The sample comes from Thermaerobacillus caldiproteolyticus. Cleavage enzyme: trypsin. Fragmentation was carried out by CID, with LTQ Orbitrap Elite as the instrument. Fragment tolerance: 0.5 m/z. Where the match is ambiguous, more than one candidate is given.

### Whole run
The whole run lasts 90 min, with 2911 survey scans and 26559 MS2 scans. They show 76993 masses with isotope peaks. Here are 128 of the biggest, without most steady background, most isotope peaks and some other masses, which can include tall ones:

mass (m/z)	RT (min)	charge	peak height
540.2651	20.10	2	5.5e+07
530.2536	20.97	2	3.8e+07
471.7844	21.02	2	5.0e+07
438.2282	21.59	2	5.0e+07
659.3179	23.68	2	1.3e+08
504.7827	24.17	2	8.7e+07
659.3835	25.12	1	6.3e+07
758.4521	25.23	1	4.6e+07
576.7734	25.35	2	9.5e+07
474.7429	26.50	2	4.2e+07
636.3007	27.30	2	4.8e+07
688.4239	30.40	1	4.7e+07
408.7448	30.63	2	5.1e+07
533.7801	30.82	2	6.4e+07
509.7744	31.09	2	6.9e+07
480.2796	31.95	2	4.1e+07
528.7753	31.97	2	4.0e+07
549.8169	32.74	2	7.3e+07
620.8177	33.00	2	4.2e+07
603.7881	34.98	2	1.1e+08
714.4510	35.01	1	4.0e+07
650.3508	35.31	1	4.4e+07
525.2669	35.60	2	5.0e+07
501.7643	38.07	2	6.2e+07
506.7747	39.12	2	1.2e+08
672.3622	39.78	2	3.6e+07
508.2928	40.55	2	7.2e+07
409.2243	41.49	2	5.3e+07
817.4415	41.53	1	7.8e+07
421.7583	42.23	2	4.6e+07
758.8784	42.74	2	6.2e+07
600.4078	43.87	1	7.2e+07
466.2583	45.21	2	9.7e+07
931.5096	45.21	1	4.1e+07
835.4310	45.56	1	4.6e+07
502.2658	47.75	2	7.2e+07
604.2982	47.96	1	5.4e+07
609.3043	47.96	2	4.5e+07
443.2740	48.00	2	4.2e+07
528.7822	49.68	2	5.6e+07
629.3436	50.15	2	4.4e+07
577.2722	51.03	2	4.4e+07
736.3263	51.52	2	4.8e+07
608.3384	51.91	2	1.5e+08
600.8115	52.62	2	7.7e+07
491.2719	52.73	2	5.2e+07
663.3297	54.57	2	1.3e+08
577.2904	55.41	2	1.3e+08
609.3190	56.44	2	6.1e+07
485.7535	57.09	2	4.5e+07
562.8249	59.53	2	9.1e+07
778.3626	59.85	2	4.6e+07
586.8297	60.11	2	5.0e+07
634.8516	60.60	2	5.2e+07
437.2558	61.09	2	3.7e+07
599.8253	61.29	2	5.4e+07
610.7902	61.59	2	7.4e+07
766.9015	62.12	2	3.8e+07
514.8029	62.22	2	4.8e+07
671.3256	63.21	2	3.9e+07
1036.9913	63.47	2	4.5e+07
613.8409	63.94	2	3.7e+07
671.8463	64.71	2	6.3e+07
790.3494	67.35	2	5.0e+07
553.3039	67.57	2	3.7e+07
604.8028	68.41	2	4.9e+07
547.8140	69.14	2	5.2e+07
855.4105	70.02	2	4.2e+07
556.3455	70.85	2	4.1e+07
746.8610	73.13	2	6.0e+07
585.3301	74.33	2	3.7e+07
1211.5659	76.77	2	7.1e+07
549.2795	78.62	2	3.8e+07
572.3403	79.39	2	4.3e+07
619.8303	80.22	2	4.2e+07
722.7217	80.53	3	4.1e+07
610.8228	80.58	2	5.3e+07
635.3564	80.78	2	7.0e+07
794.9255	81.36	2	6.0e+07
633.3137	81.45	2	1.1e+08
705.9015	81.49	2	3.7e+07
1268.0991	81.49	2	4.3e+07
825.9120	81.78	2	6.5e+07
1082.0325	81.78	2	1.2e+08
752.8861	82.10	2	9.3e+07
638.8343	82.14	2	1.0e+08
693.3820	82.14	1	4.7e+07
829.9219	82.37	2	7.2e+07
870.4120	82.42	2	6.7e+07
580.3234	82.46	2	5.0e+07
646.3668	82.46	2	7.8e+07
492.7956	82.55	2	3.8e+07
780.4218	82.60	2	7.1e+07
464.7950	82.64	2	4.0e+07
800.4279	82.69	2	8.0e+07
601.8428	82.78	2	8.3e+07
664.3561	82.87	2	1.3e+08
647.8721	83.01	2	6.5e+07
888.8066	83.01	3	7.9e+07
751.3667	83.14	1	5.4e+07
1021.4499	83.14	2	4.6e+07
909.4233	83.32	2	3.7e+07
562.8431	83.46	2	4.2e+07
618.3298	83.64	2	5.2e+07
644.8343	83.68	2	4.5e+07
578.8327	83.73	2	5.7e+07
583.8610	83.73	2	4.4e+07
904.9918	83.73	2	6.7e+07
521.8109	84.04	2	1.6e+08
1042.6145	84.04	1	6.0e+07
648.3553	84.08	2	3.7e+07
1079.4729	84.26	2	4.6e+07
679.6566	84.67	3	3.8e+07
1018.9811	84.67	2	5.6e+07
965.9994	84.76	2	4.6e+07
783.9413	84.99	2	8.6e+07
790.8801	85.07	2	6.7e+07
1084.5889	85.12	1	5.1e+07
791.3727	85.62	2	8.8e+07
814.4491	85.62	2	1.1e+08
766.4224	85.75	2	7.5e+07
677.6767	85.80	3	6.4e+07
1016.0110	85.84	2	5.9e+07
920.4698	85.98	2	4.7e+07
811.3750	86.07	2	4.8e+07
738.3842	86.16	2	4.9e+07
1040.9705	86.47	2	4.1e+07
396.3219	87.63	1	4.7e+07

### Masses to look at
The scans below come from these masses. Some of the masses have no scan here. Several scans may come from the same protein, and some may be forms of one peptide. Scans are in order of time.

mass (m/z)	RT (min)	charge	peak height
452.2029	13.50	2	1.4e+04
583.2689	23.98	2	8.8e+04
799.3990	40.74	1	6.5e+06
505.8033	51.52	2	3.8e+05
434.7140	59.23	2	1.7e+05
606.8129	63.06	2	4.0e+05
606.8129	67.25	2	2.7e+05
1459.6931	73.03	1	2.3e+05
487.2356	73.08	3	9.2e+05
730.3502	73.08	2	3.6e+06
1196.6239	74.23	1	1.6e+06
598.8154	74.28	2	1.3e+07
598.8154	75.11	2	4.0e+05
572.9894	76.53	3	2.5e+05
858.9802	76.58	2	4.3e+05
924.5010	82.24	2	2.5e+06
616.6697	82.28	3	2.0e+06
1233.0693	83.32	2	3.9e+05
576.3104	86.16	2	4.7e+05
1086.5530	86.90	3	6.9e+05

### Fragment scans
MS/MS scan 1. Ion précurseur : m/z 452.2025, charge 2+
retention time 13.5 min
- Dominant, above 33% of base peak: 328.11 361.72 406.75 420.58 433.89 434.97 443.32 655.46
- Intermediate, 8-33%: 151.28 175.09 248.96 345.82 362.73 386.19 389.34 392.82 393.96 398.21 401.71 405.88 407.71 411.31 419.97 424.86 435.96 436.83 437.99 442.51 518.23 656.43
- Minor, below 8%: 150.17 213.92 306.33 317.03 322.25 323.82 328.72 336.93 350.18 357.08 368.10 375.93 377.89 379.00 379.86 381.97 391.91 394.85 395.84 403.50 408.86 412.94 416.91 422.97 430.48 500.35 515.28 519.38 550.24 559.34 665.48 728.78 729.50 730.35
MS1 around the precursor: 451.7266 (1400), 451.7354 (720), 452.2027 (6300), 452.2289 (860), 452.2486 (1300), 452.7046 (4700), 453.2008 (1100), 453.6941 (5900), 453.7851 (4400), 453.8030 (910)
Fragment matches: p-H2O^2+ = 443.32; y_5 = 655.46; y_5^2+ = 328.11; y_5 isotope = 656.43; y_3 = 389.34; y_4 = 518.23; b_2 = 248.96; y_1 = 175.09; y_6^2+ = 401.71; b_3 = 386.19; y_4 isotope = 519.38; b_4 = 515.28; b_3-H2O = 368.10
Matches: {"TM(ox)HEVDR": "firm"}

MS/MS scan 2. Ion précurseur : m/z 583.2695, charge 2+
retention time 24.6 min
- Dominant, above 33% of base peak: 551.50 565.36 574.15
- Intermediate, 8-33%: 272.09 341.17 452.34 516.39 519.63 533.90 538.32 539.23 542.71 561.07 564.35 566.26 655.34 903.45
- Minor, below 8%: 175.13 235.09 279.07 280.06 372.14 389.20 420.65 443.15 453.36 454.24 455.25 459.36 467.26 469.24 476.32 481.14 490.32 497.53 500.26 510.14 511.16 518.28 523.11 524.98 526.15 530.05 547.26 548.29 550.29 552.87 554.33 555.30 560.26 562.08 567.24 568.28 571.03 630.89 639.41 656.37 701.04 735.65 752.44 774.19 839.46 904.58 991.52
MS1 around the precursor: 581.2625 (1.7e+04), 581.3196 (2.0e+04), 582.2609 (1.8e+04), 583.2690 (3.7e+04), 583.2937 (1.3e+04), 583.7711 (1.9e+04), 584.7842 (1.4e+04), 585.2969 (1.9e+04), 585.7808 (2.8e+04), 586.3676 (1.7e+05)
Compared with scan 1, the neutral mass is about 262.13 Da heavier. The peaks in common include that scan's y_1, y_3, y_4 and y_5. Shifted by that mass: scan 1's b_2 to 511.16 (b_4 here).
Fragment matches: p-H2O^2+ = 574.15; y_7^2+ = 452.34; y_8^2+ = 533.90; y_5 = 655.34; y_7 = 903.45; y_2-H2O = 272.09; y_4 = 518.28; a_2 = 235.09; b_4 = 511.16; y_3-NH3 = 372.14; b_8 = 991.52; y_7 isotope = 904.58; y_5 isotope = 656.37; y_3 = 389.20; y_1 = 175.13; y_4-H2O = 500.26
Matches: {"VYTM(ox)HEVDR": "firm"}

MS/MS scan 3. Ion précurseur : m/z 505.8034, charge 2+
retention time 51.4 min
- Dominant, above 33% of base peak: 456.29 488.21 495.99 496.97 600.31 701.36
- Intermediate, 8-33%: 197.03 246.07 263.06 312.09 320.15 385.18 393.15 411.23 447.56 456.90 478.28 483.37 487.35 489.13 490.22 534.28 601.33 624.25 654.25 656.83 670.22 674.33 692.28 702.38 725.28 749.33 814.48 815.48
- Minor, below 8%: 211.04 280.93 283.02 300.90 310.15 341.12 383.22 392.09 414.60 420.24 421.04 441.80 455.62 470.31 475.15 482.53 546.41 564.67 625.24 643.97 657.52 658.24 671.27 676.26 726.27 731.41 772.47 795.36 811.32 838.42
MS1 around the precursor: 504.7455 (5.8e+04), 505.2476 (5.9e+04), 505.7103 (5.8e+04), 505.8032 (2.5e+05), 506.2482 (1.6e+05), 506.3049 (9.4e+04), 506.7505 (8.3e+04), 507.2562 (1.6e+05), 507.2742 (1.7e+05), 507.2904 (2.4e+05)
Fragment matches: no ion series assigned
Matches: no reliable match

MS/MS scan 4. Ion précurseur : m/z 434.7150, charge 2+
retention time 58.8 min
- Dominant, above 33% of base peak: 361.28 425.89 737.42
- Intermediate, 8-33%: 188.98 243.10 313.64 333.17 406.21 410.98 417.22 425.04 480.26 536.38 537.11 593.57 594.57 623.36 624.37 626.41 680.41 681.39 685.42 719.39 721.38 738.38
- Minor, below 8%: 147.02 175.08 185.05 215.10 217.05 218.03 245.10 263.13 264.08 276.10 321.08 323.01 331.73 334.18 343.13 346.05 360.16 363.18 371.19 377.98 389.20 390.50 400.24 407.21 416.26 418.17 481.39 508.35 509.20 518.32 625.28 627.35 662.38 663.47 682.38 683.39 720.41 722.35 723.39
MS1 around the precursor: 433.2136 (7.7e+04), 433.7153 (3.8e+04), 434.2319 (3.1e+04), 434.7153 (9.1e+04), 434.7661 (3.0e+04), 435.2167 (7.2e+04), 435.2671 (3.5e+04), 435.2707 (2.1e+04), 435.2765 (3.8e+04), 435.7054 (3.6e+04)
Fragment matches: p-H2O^2+ = 425.89; y_7 = 737.42; y_6 = 680.41; y_7 isotope = 738.38; y_5 or b_6 = 593.57; y_4 = 480.26; y_6 isotope = 681.39; y_3 = 333.17; b_2 = 188.98; b_5 = 536.38; y_7-H2O = 719.39; y_6-H2O = 662.38; b_4 = 389.20; b_5-H2O = 518.32; b_4-H2O = 371.19; y_4 isotope = 481.39; y_1 = 147.02
Matches: {"MGSLFGEK": "firm"}

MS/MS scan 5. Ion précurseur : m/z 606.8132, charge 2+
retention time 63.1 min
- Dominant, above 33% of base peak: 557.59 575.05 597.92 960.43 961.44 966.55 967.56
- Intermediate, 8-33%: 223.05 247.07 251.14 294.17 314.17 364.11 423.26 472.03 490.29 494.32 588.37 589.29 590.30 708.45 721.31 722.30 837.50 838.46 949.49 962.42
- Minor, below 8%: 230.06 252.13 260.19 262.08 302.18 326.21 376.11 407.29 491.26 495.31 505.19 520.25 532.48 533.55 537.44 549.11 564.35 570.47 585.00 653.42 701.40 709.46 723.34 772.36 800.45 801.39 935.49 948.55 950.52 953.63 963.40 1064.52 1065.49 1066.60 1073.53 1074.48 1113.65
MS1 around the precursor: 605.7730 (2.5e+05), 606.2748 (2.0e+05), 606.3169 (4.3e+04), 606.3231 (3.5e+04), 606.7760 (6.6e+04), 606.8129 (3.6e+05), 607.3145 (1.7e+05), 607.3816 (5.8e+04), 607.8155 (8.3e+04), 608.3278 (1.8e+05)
Fragment matches: y_8 = 966.55; y_9^2+ = 557.59; y_8 isotope = 967.56; p-H2O^2+ = 597.92; y_7 = 837.50; y_6 = 708.45; y_5-NH3 = 590.30; b_5-H2O = 588.37; y_4 = 494.32; b_2 = 247.07; y_8-NH3 = 949.49; y_7 isotope = 838.46; y_3 = 423.26; b_4 = 505.19; y_6 isotope = 709.46; b_3 = 376.11; y_2 = 260.19; b_7-H2O = 772.36; b_8-H2O = 935.49; y_8-NH3 isotope = 950.52; y_4 isotope = 495.31; y_9 = 1113.65; y_8-H2O = 948.55; b_6-H2O = 701.40
Matches: {"VM(ox)EETIAYLK": "firm"}

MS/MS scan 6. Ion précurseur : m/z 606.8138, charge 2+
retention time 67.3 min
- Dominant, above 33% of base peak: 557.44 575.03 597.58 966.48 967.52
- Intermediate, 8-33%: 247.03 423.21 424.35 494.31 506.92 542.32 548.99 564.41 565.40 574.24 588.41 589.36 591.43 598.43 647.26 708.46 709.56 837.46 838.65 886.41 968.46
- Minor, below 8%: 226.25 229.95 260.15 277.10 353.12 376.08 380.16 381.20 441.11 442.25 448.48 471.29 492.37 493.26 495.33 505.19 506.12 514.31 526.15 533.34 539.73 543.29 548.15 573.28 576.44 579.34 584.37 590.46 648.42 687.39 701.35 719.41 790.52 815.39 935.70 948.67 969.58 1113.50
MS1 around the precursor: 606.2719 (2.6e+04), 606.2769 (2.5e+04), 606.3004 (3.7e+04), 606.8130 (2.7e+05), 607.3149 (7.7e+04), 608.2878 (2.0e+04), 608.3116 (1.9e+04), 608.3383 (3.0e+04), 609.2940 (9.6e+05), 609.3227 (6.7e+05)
Same precursor as scan 5, but 4 min later. Recurring here: that scan's y_2, y_3, y_4, y_6, y_7, y_8, y_9 and y_9^2+.
Fragment matches: y_8 = 966.48; p-H2O^2+ = 597.58; y_8 isotope = 967.52; y_9^2+ = 557.44; y_4 = 494.31; y_5-H2O = 589.36; y_6 = 708.46; b_2 = 247.03; y_7 = 837.46; y_3 = 423.21; y_7 isotope = 838.65; y_6 isotope = 709.56; y_2 = 260.15; b_4 = 505.19; b_3 = 376.08; y_5-H2O isotope = 590.46; b_6 = 719.41; y_9 = 1113.50; y_4 isotope = 495.33; b_6-H2O = 701.35
Matches: {"VM(ox)EETIAYLK": "firm"}

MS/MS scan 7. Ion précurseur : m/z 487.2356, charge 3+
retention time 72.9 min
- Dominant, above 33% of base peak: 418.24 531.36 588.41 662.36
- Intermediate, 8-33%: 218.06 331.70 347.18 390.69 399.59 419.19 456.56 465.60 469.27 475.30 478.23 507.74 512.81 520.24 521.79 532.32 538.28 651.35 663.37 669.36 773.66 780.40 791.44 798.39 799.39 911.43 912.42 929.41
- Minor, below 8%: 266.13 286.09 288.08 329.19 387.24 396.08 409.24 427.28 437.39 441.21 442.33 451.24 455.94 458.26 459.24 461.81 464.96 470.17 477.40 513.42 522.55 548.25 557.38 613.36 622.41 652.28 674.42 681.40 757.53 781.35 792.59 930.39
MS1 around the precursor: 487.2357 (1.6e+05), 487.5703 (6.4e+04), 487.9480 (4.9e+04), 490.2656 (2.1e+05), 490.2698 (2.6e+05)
Fragment matches: y_4 = 418.24; y_5 = 531.36; y_6 = 662.36; b_9^2+ = 521.79; b_7-H2O = 780.40; b_8^2+ = 465.60; b_8-H2O = 911.43; b_7 = 798.39; b_8 = 929.41; y_5 isotope = 532.32; b_9-H2O^2+ = 512.81; y_6^2+ = 331.70; b_7-H2O^2+ = 390.69; y_4 isotope = 419.19; y_3 = 347.18; b_5-H2O = 520.24; b_6-H2O = 651.35; y_6 isotope = 663.37; y_7 = 791.44; b_7^2+ = 399.59; b_7 isotope = 799.39; b_6 = 669.36; y_2 = 218.06; b_8-H2O isotope = 912.42; b_5 = 538.28; b_7-H2O isotope = 781.35; b_8 isotope = 930.39; b_10^2+ = 557.38; y_7 isotope = 792.59; y_8^2+ = 461.81; b_6-H2O isotope = 652.28; y_3-H2O = 329.19
Matches: {"ESHLAMEMLAEAK": "firm"}

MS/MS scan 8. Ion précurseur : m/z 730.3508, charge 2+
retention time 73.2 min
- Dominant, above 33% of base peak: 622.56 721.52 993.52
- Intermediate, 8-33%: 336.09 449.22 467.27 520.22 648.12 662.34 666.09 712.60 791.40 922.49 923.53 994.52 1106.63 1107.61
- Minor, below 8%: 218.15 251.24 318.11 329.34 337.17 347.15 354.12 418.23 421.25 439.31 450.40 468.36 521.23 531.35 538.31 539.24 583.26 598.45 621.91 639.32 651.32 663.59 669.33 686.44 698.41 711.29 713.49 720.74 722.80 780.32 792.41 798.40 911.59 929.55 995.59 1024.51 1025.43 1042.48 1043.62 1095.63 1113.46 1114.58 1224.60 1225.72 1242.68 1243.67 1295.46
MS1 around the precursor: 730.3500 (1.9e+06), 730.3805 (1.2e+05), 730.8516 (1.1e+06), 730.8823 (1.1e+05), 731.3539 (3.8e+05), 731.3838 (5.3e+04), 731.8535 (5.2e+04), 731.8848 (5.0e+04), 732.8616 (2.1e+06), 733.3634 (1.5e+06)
Same neutral mass as scan 7, in a different charge state and at about the same time. Shared peaks include scan 7's b_6, b_7, y_2, y_3, y_4, y_5, y_6 and y_7.
Fragment matches: p-H2O^2+ = 721.52; y_9 = 993.52; y_11^2+ = 622.56; y_8 = 922.49; y_9 isotope = 994.52; y_10 = 1106.63; y_7 = 791.40; y_8 isotope = 923.53; b_4-H2O = 449.22; b_3-H2O = 336.09; b_5-H2O = 520.22; y_10 isotope = 1107.61; y_6 = 662.34; y_12^2+ = 666.09; b_4 = 467.27; b_3 = 354.12; y_4 = 418.23; b_5 = 538.31; b_10 = 1113.46; y_7 isotope = 792.41; b_9 = 1042.48; b_11 = 1242.68; b_6 = 669.33; b_6-H2O = 651.32; b_11-H2O = 1224.60; b_9-H2O = 1024.51; b_11-H2O isotope = 1225.72; b_9 isotope = 1043.62; a_4 = 439.31; b_7-H2O = 780.32; b_4 isotope = 468.36; b_10 isotope = 1114.58; b_7 = 798.40; y_2 = 218.15; y_5 = 531.35; b_5 isotope = 539.24; b_10-H2O = 1095.63; y_3 = 347.15; b_9-H2O isotope = 1025.43; b_4-H2O isotope = 450.40
Matches: {"ESHLAMEMLAEAK": "firm"}

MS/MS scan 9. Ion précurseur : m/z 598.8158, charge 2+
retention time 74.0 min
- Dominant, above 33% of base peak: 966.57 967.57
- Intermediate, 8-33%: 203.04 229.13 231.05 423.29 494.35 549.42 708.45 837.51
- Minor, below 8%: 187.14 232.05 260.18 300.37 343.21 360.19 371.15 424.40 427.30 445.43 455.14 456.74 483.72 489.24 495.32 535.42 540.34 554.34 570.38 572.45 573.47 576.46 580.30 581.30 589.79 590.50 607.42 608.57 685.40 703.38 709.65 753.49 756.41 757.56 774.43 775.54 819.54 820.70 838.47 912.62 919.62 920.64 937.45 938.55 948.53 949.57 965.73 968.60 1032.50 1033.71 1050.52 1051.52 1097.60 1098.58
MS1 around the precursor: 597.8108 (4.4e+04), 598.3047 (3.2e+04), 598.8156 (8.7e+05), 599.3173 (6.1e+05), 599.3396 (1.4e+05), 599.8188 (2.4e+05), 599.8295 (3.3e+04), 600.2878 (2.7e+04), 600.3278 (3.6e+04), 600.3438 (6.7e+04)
Relative to scan 5, this peptide measures about 15.99 Da lighter. Shared peaks include that scan's y_2, y_3, y_4, y_6, y_7 and y_8. Shifted by that mass, divided by the ion's charge: that scan's b_2 to 231.05, b_3 to 360.19, b_4 to 489.24, y_9 to 1097.60, y_9^2+ to 549.42.
Fragment matches: y_8 = 966.57; y_8 isotope = 967.57; y_7 = 837.51; a_2 = 203.04; b_2 = 231.05; y_4 = 494.35; y_6 = 708.45; y_3 = 423.29; y_9^2+ = 549.42; y_5 = 607.42; y_7 isotope = 838.47; b_4 = 489.24; y_6 isotope = 709.65; b_6-H2O = 685.40; y_9 = 1097.60; b_3 = 360.19; b_7-H2O = 756.41; y_8-H2O = 948.53; y_3 isotope = 424.40; b_7 = 774.43; y_9 isotope = 1098.58; y_2 = 260.18; y_4 isotope = 495.32; b_6 = 703.38; b_9 = 1050.52; b_8 = 937.45; y_5 isotope = 608.57; b_7-H2O isotope = 757.56; b_9-H2O = 1032.50; b_9 isotope = 1051.52; b_7 isotope = 775.54; b_8 isotope = 938.55
Matches: {"VMEETIAYLK": "firm"}

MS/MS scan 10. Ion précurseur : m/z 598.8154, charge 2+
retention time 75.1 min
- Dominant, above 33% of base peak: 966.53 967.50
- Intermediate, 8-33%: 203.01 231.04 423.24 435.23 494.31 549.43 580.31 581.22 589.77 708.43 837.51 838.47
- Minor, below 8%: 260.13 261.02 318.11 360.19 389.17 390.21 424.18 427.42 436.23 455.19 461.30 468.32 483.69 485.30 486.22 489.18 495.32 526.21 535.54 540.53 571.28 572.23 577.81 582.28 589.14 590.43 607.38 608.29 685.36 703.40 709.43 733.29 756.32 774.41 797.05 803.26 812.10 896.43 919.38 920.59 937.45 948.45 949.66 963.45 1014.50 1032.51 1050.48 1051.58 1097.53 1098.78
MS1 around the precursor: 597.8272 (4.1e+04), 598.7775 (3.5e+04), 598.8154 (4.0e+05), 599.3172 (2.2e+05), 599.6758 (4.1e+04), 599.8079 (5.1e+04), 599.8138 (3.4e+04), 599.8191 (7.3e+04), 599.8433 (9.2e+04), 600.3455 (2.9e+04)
Same precursor as scan 9. The peaks in common include scan 9's y_3, y_4, y_5, y_6, y_7, y_8, y_9 and y_9^2+.
Fragment matches: y_8 = 966.53; y_8 isotope = 967.50; p-H2O^2+ = 589.77; y_7 = 837.51; y_6 = 708.43; y_4 = 494.31; y_3 = 423.24; a_2 = 203.01; b_2 = 231.04; y_9^2+ = 549.43; y_7 isotope = 838.47; b_3 = 360.19; y_5 = 607.38; y_9 = 1097.53; b_9 = 1050.48; y_6 isotope = 709.43; b_7-H2O = 756.32; b_4 = 489.18; b_6-H2O = 685.36; y_8-H2O = 948.45; b_6 = 703.40; b_7 = 774.41; y_4 isotope = 495.32; b_5-H2O = 572.23; b_8-H2O = 919.38; b_9 isotope = 1051.58; y_3 isotope = 424.18; b_8 = 937.45; y_2 = 260.13; y_5 isotope = 608.29; b_9-H2O = 1032.51
Matches: {"VMEETIAYLK": "firm"}

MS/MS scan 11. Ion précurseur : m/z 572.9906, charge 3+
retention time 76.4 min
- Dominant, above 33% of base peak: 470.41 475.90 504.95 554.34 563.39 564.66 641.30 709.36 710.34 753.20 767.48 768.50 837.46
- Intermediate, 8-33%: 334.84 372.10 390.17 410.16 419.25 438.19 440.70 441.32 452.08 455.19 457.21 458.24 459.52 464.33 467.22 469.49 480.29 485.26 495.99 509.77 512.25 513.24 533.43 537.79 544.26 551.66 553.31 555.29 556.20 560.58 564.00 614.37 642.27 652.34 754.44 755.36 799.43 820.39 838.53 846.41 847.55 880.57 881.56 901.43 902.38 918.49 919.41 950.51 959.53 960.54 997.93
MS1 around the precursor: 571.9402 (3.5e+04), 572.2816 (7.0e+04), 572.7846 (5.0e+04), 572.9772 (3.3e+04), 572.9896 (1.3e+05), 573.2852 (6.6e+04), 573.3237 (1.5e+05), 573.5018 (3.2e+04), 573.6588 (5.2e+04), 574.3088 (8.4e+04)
Fragment matches: y_6 = 709.36; b_7 = 767.48; y_7 = 837.46; y_8^2+ = 475.90; b_5-NH3 = 554.34; b_9^2+ = 504.95; y_6 isotope = 710.34; b_7 isotope = 768.50; y_7^2+ = 419.25; y_5 = 652.34; b_8^2+ = 440.70; b_8 = 880.57; y_7 isotope = 838.53; b_9-H2O^2+ = 495.99; b_6^2+ = 334.84; b_5-H2O = 553.31; b_10^2+ = 533.43; y_8 = 950.51; b_8 isotope = 881.56
Matches: {"KVETLPVIQGDYNLK": "firm"}

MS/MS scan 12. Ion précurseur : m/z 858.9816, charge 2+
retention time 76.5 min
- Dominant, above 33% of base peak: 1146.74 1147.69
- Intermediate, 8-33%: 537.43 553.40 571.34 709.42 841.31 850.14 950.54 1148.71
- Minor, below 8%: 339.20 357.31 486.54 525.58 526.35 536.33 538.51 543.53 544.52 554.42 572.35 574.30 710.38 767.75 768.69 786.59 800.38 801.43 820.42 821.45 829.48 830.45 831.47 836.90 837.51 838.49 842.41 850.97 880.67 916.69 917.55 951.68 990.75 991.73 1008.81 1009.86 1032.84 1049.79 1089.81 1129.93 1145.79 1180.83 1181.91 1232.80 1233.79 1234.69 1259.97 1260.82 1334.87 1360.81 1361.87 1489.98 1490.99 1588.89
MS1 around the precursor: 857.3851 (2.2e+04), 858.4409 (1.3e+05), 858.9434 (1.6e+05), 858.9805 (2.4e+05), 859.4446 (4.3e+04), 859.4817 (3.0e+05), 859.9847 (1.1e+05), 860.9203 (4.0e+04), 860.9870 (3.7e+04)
Same neutral mass as scan 11, at another charge and at about the same time. Recurring here: that scan's b_7, b_8, y_6, y_7 and y_8.
Fragment matches: y_10 = 1146.74; y_10 isotope = 1147.69; b_5 = 571.34; b_5-H2O = 553.40; p-H2O^2+ = 850.14; y_6 = 709.42; y_4 = 537.43; y_8 = 950.54; b_11 = 1180.83; y_7 = 837.51; y_7-NH3 = 820.42; y_12 = 1360.81; b_5 isotope = 572.35; a_5 = 543.53; b_7 = 767.75; y_13 = 1489.98; y_8 isotope = 951.68; b_9 = 1008.81; y_11 = 1259.97; y_7 isotope = 838.49; b_11 isotope = 1181.91; b_8 = 880.67; y_11 isotope = 1260.82; b_3-H2O = 339.20; y_13 isotope = 1490.99; y_12 isotope = 1361.87; y_9^2+ = 525.58; y_6 isotope = 710.38; y_4 isotope = 538.51; y_9 = 1049.79; b_9-H2O = 990.75; y_7-NH3 isotope = 821.45; b_7 isotope = 768.69; y_14 = 1588.89
Matches: {"KVETLPVIQGDYNLK": "firm"}

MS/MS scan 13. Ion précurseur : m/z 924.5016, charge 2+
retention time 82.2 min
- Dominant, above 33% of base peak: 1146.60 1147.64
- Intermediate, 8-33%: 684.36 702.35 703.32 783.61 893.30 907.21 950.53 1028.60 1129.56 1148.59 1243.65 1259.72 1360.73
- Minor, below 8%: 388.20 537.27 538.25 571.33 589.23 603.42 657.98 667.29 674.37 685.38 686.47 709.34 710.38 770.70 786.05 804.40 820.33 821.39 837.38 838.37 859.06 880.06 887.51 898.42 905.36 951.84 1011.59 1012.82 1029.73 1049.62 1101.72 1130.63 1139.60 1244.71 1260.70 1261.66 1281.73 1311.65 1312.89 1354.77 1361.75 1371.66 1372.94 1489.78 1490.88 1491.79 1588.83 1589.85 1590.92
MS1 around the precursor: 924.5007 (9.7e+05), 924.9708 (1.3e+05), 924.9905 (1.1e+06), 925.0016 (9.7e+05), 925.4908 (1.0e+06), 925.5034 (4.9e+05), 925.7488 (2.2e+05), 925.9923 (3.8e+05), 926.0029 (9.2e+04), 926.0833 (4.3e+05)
Compared with scan 11, the neutral mass is about 131.04 Da heavier. Recurring here: scan 11's y_6, y_7 and y_8. Shifted by that mass: scan 11's b_7 to 898.42 (b_8 here), b_8 to 1011.59 (b_9 here).
Fragment matches: y_10 = 1146.60; y_10 isotope = 1147.64; b_6 = 702.35; b_6 isotope = 703.32; b_6-H2O = 684.36; y_11 = 1259.72; y_10-NH3 = 1129.56; y_8 = 950.53; y_12 = 1360.73; y_11 isotope = 1260.70; y_12 isotope = 1361.75; b_9 = 1011.59; y_6 = 709.34; y_13 = 1489.78; b_8 = 898.42; y_13 isotope = 1490.88; y_10-NH3 isotope = 1130.63; b_12 = 1311.65; y_7 = 837.38; y_4 = 537.27; a_6 = 674.37; y_15^2+ = 859.06; y_6 isotope = 710.38; b_5-H2O = 571.33; b_10 = 1139.60; y_7-NH3 = 820.33; y_9 = 1049.62; b_5 = 589.23
Matches: {"MKVETLPVIQGDYNLK": "firm"}

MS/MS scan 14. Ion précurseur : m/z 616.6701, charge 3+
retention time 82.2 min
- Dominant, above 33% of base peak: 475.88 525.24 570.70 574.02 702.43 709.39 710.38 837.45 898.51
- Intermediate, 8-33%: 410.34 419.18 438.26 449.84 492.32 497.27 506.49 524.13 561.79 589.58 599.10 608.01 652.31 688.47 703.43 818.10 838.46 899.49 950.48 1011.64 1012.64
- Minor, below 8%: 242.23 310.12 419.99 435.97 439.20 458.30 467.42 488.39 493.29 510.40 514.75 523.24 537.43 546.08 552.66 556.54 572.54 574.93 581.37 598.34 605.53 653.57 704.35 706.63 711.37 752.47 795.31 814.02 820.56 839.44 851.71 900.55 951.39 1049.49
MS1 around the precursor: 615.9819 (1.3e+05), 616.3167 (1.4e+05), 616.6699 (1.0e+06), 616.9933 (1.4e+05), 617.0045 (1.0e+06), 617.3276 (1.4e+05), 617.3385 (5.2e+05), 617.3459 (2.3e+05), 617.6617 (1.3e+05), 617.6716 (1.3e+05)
Same neutral mass as scan 13, at another charge and at about the same time. Shared peaks include that scan's b_6, b_8, b_9, y_4, y_6, y_7 and y_8.
Fragment matches: y_6 = 709.39; y_10^2+ = 574.02; b_8 = 898.51; y_7 = 837.45; b_10^2+ = 570.70; b_6 = 702.43; y_8^2+ = 475.88; y_6 isotope = 710.38; y_9^2+ = 525.24; b_9^2+ = 506.49; b_8 isotope = 899.49; y_7 isotope = 838.46; y_7^2+ = 419.18; b_9 = 1011.64; y_5 = 652.31; b_6 isotope = 703.43; y_8 = 950.48; b_9 isotope = 1012.64; b_11^2+ = 599.10; b_8^2+ = 449.84; b_15^2+ = 851.71; y_4 = 537.43; y_8 isotope = 951.39; b_4 = 488.39
Matches: {"MKVETLPVIQGDYNLK": "firm"}

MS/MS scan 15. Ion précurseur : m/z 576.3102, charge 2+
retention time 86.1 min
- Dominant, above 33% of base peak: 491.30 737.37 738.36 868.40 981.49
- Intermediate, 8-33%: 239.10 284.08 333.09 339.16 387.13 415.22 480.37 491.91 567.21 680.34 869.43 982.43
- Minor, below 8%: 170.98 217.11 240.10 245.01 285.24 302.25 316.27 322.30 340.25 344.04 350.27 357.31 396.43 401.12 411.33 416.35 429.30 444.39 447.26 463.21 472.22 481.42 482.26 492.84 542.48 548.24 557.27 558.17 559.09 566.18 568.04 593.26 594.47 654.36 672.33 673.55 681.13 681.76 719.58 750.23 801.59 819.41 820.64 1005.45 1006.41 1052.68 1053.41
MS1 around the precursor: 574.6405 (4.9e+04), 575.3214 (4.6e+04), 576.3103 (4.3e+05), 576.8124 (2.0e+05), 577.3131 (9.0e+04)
Against scan 4, this peptide measures about 283.19 Da heavier. Recurring here: that scan's y_3, y_4, y_6 and y_7. Shifted by that mass: that scan's b_2 to 472.22 (b_5 here), b_4 to 672.33 (b_7 here), b_5 to 819.41 (b_8 here).
Fragment matches: y_7 = 737.37; y_9^2+ = 491.30; y_8 = 868.40; y_9 = 981.49; y_7 isotope = 738.36; b_3 = 284.08; y_8 isotope = 869.43; y_9 isotope = 982.43; b_4 = 415.22; y_4 = 480.37; y_6 = 680.34; p-H2O^2+ = 567.21; a_4 = 387.13; y_3 = 333.09; b_2 = 170.98; b_8 = 819.41; b_7 = 672.33; y_5 = 593.26; b_10 = 1005.45; b_5 = 472.22; y_3-NH3 = 316.27; b_7-H2O = 654.36; y_4 isotope = 481.42; b_4 isotope = 416.35; b_10 isotope = 1006.41
Matches: {"VALMGSLFGEK": "firm"}

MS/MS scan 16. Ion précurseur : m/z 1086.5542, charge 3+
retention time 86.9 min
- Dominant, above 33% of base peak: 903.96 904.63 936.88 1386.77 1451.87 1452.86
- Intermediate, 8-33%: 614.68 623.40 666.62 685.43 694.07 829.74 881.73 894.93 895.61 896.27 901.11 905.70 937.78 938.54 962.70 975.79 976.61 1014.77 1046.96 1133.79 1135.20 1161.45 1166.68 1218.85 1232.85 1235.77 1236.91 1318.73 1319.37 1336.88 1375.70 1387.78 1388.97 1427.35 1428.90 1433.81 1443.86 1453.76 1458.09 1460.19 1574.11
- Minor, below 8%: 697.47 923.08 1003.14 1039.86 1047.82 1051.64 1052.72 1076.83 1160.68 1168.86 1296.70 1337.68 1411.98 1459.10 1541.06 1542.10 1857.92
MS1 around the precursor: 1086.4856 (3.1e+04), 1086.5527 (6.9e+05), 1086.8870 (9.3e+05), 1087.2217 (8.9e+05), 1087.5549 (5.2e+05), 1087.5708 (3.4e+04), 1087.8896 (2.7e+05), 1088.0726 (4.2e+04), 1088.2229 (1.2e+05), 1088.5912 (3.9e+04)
Fragment matches: b_14 = 1451.87; y_18^2+ = 903.96; b_14 isotope = 1452.86; b_18^2+ = 936.88; y_14 = 1386.77; y_14 isotope = 1387.78; y_21^2+ = 1046.96; y_9 = 975.79; y_11 = 1133.79; b_6 = 623.40; b_11 = 1166.68; y_30^3+ = 1014.77; y_9 isotope = 976.61; y_15 = 1458.09; y_28^3+ = 962.70; b_17^2+ = 901.11; b_13 = 1336.88; y_6 = 666.62; y_14^2+ = 694.07; b_14-H2O = 1433.81; y_12 = 1232.85; y_23^2+ = 1160.68; b_10 = 1051.64; y_15 isotope = 1459.10; y_10 = 1076.83; b_26^2+ = 1296.70
Matches: {"TDGVHLSLDLDGLDPHDAPGVGTPVIGGLTYR": "good"}

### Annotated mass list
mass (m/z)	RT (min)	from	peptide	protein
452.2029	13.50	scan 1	TM(ox)HEVDR	Arginase (A0A7V9Z963)
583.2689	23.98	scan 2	VYTM(ox)HEVDR	Arginase (A0A7V9Z963)
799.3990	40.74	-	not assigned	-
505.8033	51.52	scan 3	not assigned	-
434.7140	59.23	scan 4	MGSLFGEK	Arginase (A0A7V9Z963)
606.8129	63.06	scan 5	VM(ox)EETIAYLK	Arginase (A0A7V9Z963)
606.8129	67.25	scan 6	VM(ox)EETIAYLK	Arginase (A0A7V9Z963)
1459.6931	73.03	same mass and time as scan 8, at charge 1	ESHLAMEMLAEAK	Arginase (A0A7V9Z963)
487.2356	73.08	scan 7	ESHLAMEMLAEAK	Arginase (A0A7V9Z963)
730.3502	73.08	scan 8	ESHLAMEMLAEAK	Arginase (A0A7V9Z963)
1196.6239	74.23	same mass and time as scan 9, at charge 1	VMEETIAYLK	Arginase (A0A7V9Z963)
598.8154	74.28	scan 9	VMEETIAYLK	Arginase (A0A7V9Z963)
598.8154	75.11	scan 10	VMEETIAYLK	Arginase (A0A7V9Z963)
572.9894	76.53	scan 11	KVETLPVIQGDYNLK	acetate--CoA ligase (A0A7W0BWT8)
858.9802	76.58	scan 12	KVETLPVIQGDYNLK	acetate--CoA ligase (A0A7W0BWT8)
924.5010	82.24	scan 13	MKVETLPVIQGDYNLK	acetate--CoA ligase (A0A7W0BWT8)
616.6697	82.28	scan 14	MKVETLPVIQGDYNLK	acetate--CoA ligase (A0A7W0BWT8)
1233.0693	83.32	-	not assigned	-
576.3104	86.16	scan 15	VALMGSLFGEK	Arginase (A0A7V9Z963)
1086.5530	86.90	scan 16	TDGVHLSLDLDGLDPHDAPGVGTPVIGGLTYR	Arginase (A0A7V9Z963)

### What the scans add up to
- Scans 1, 2, 4, 5, 6, 7, 8, 9, 10, 15 and 16: 7 peptides of Arginase (HNR31_003065, A0A7V9Z963, Thermaerobacillus caldiproteolyticus). These scans cover residues 193-201, 207-216, 219-263 and 288-298 of its 300 residues.
- Scans 11, 12, 13 and 14: 2 peptides of acetate--CoA ligase (HNR31_000583, A0A7W0BWT8, Thermaerobacillus caldiproteolyticus). These scans cover residues 1-16 of its 571 residues.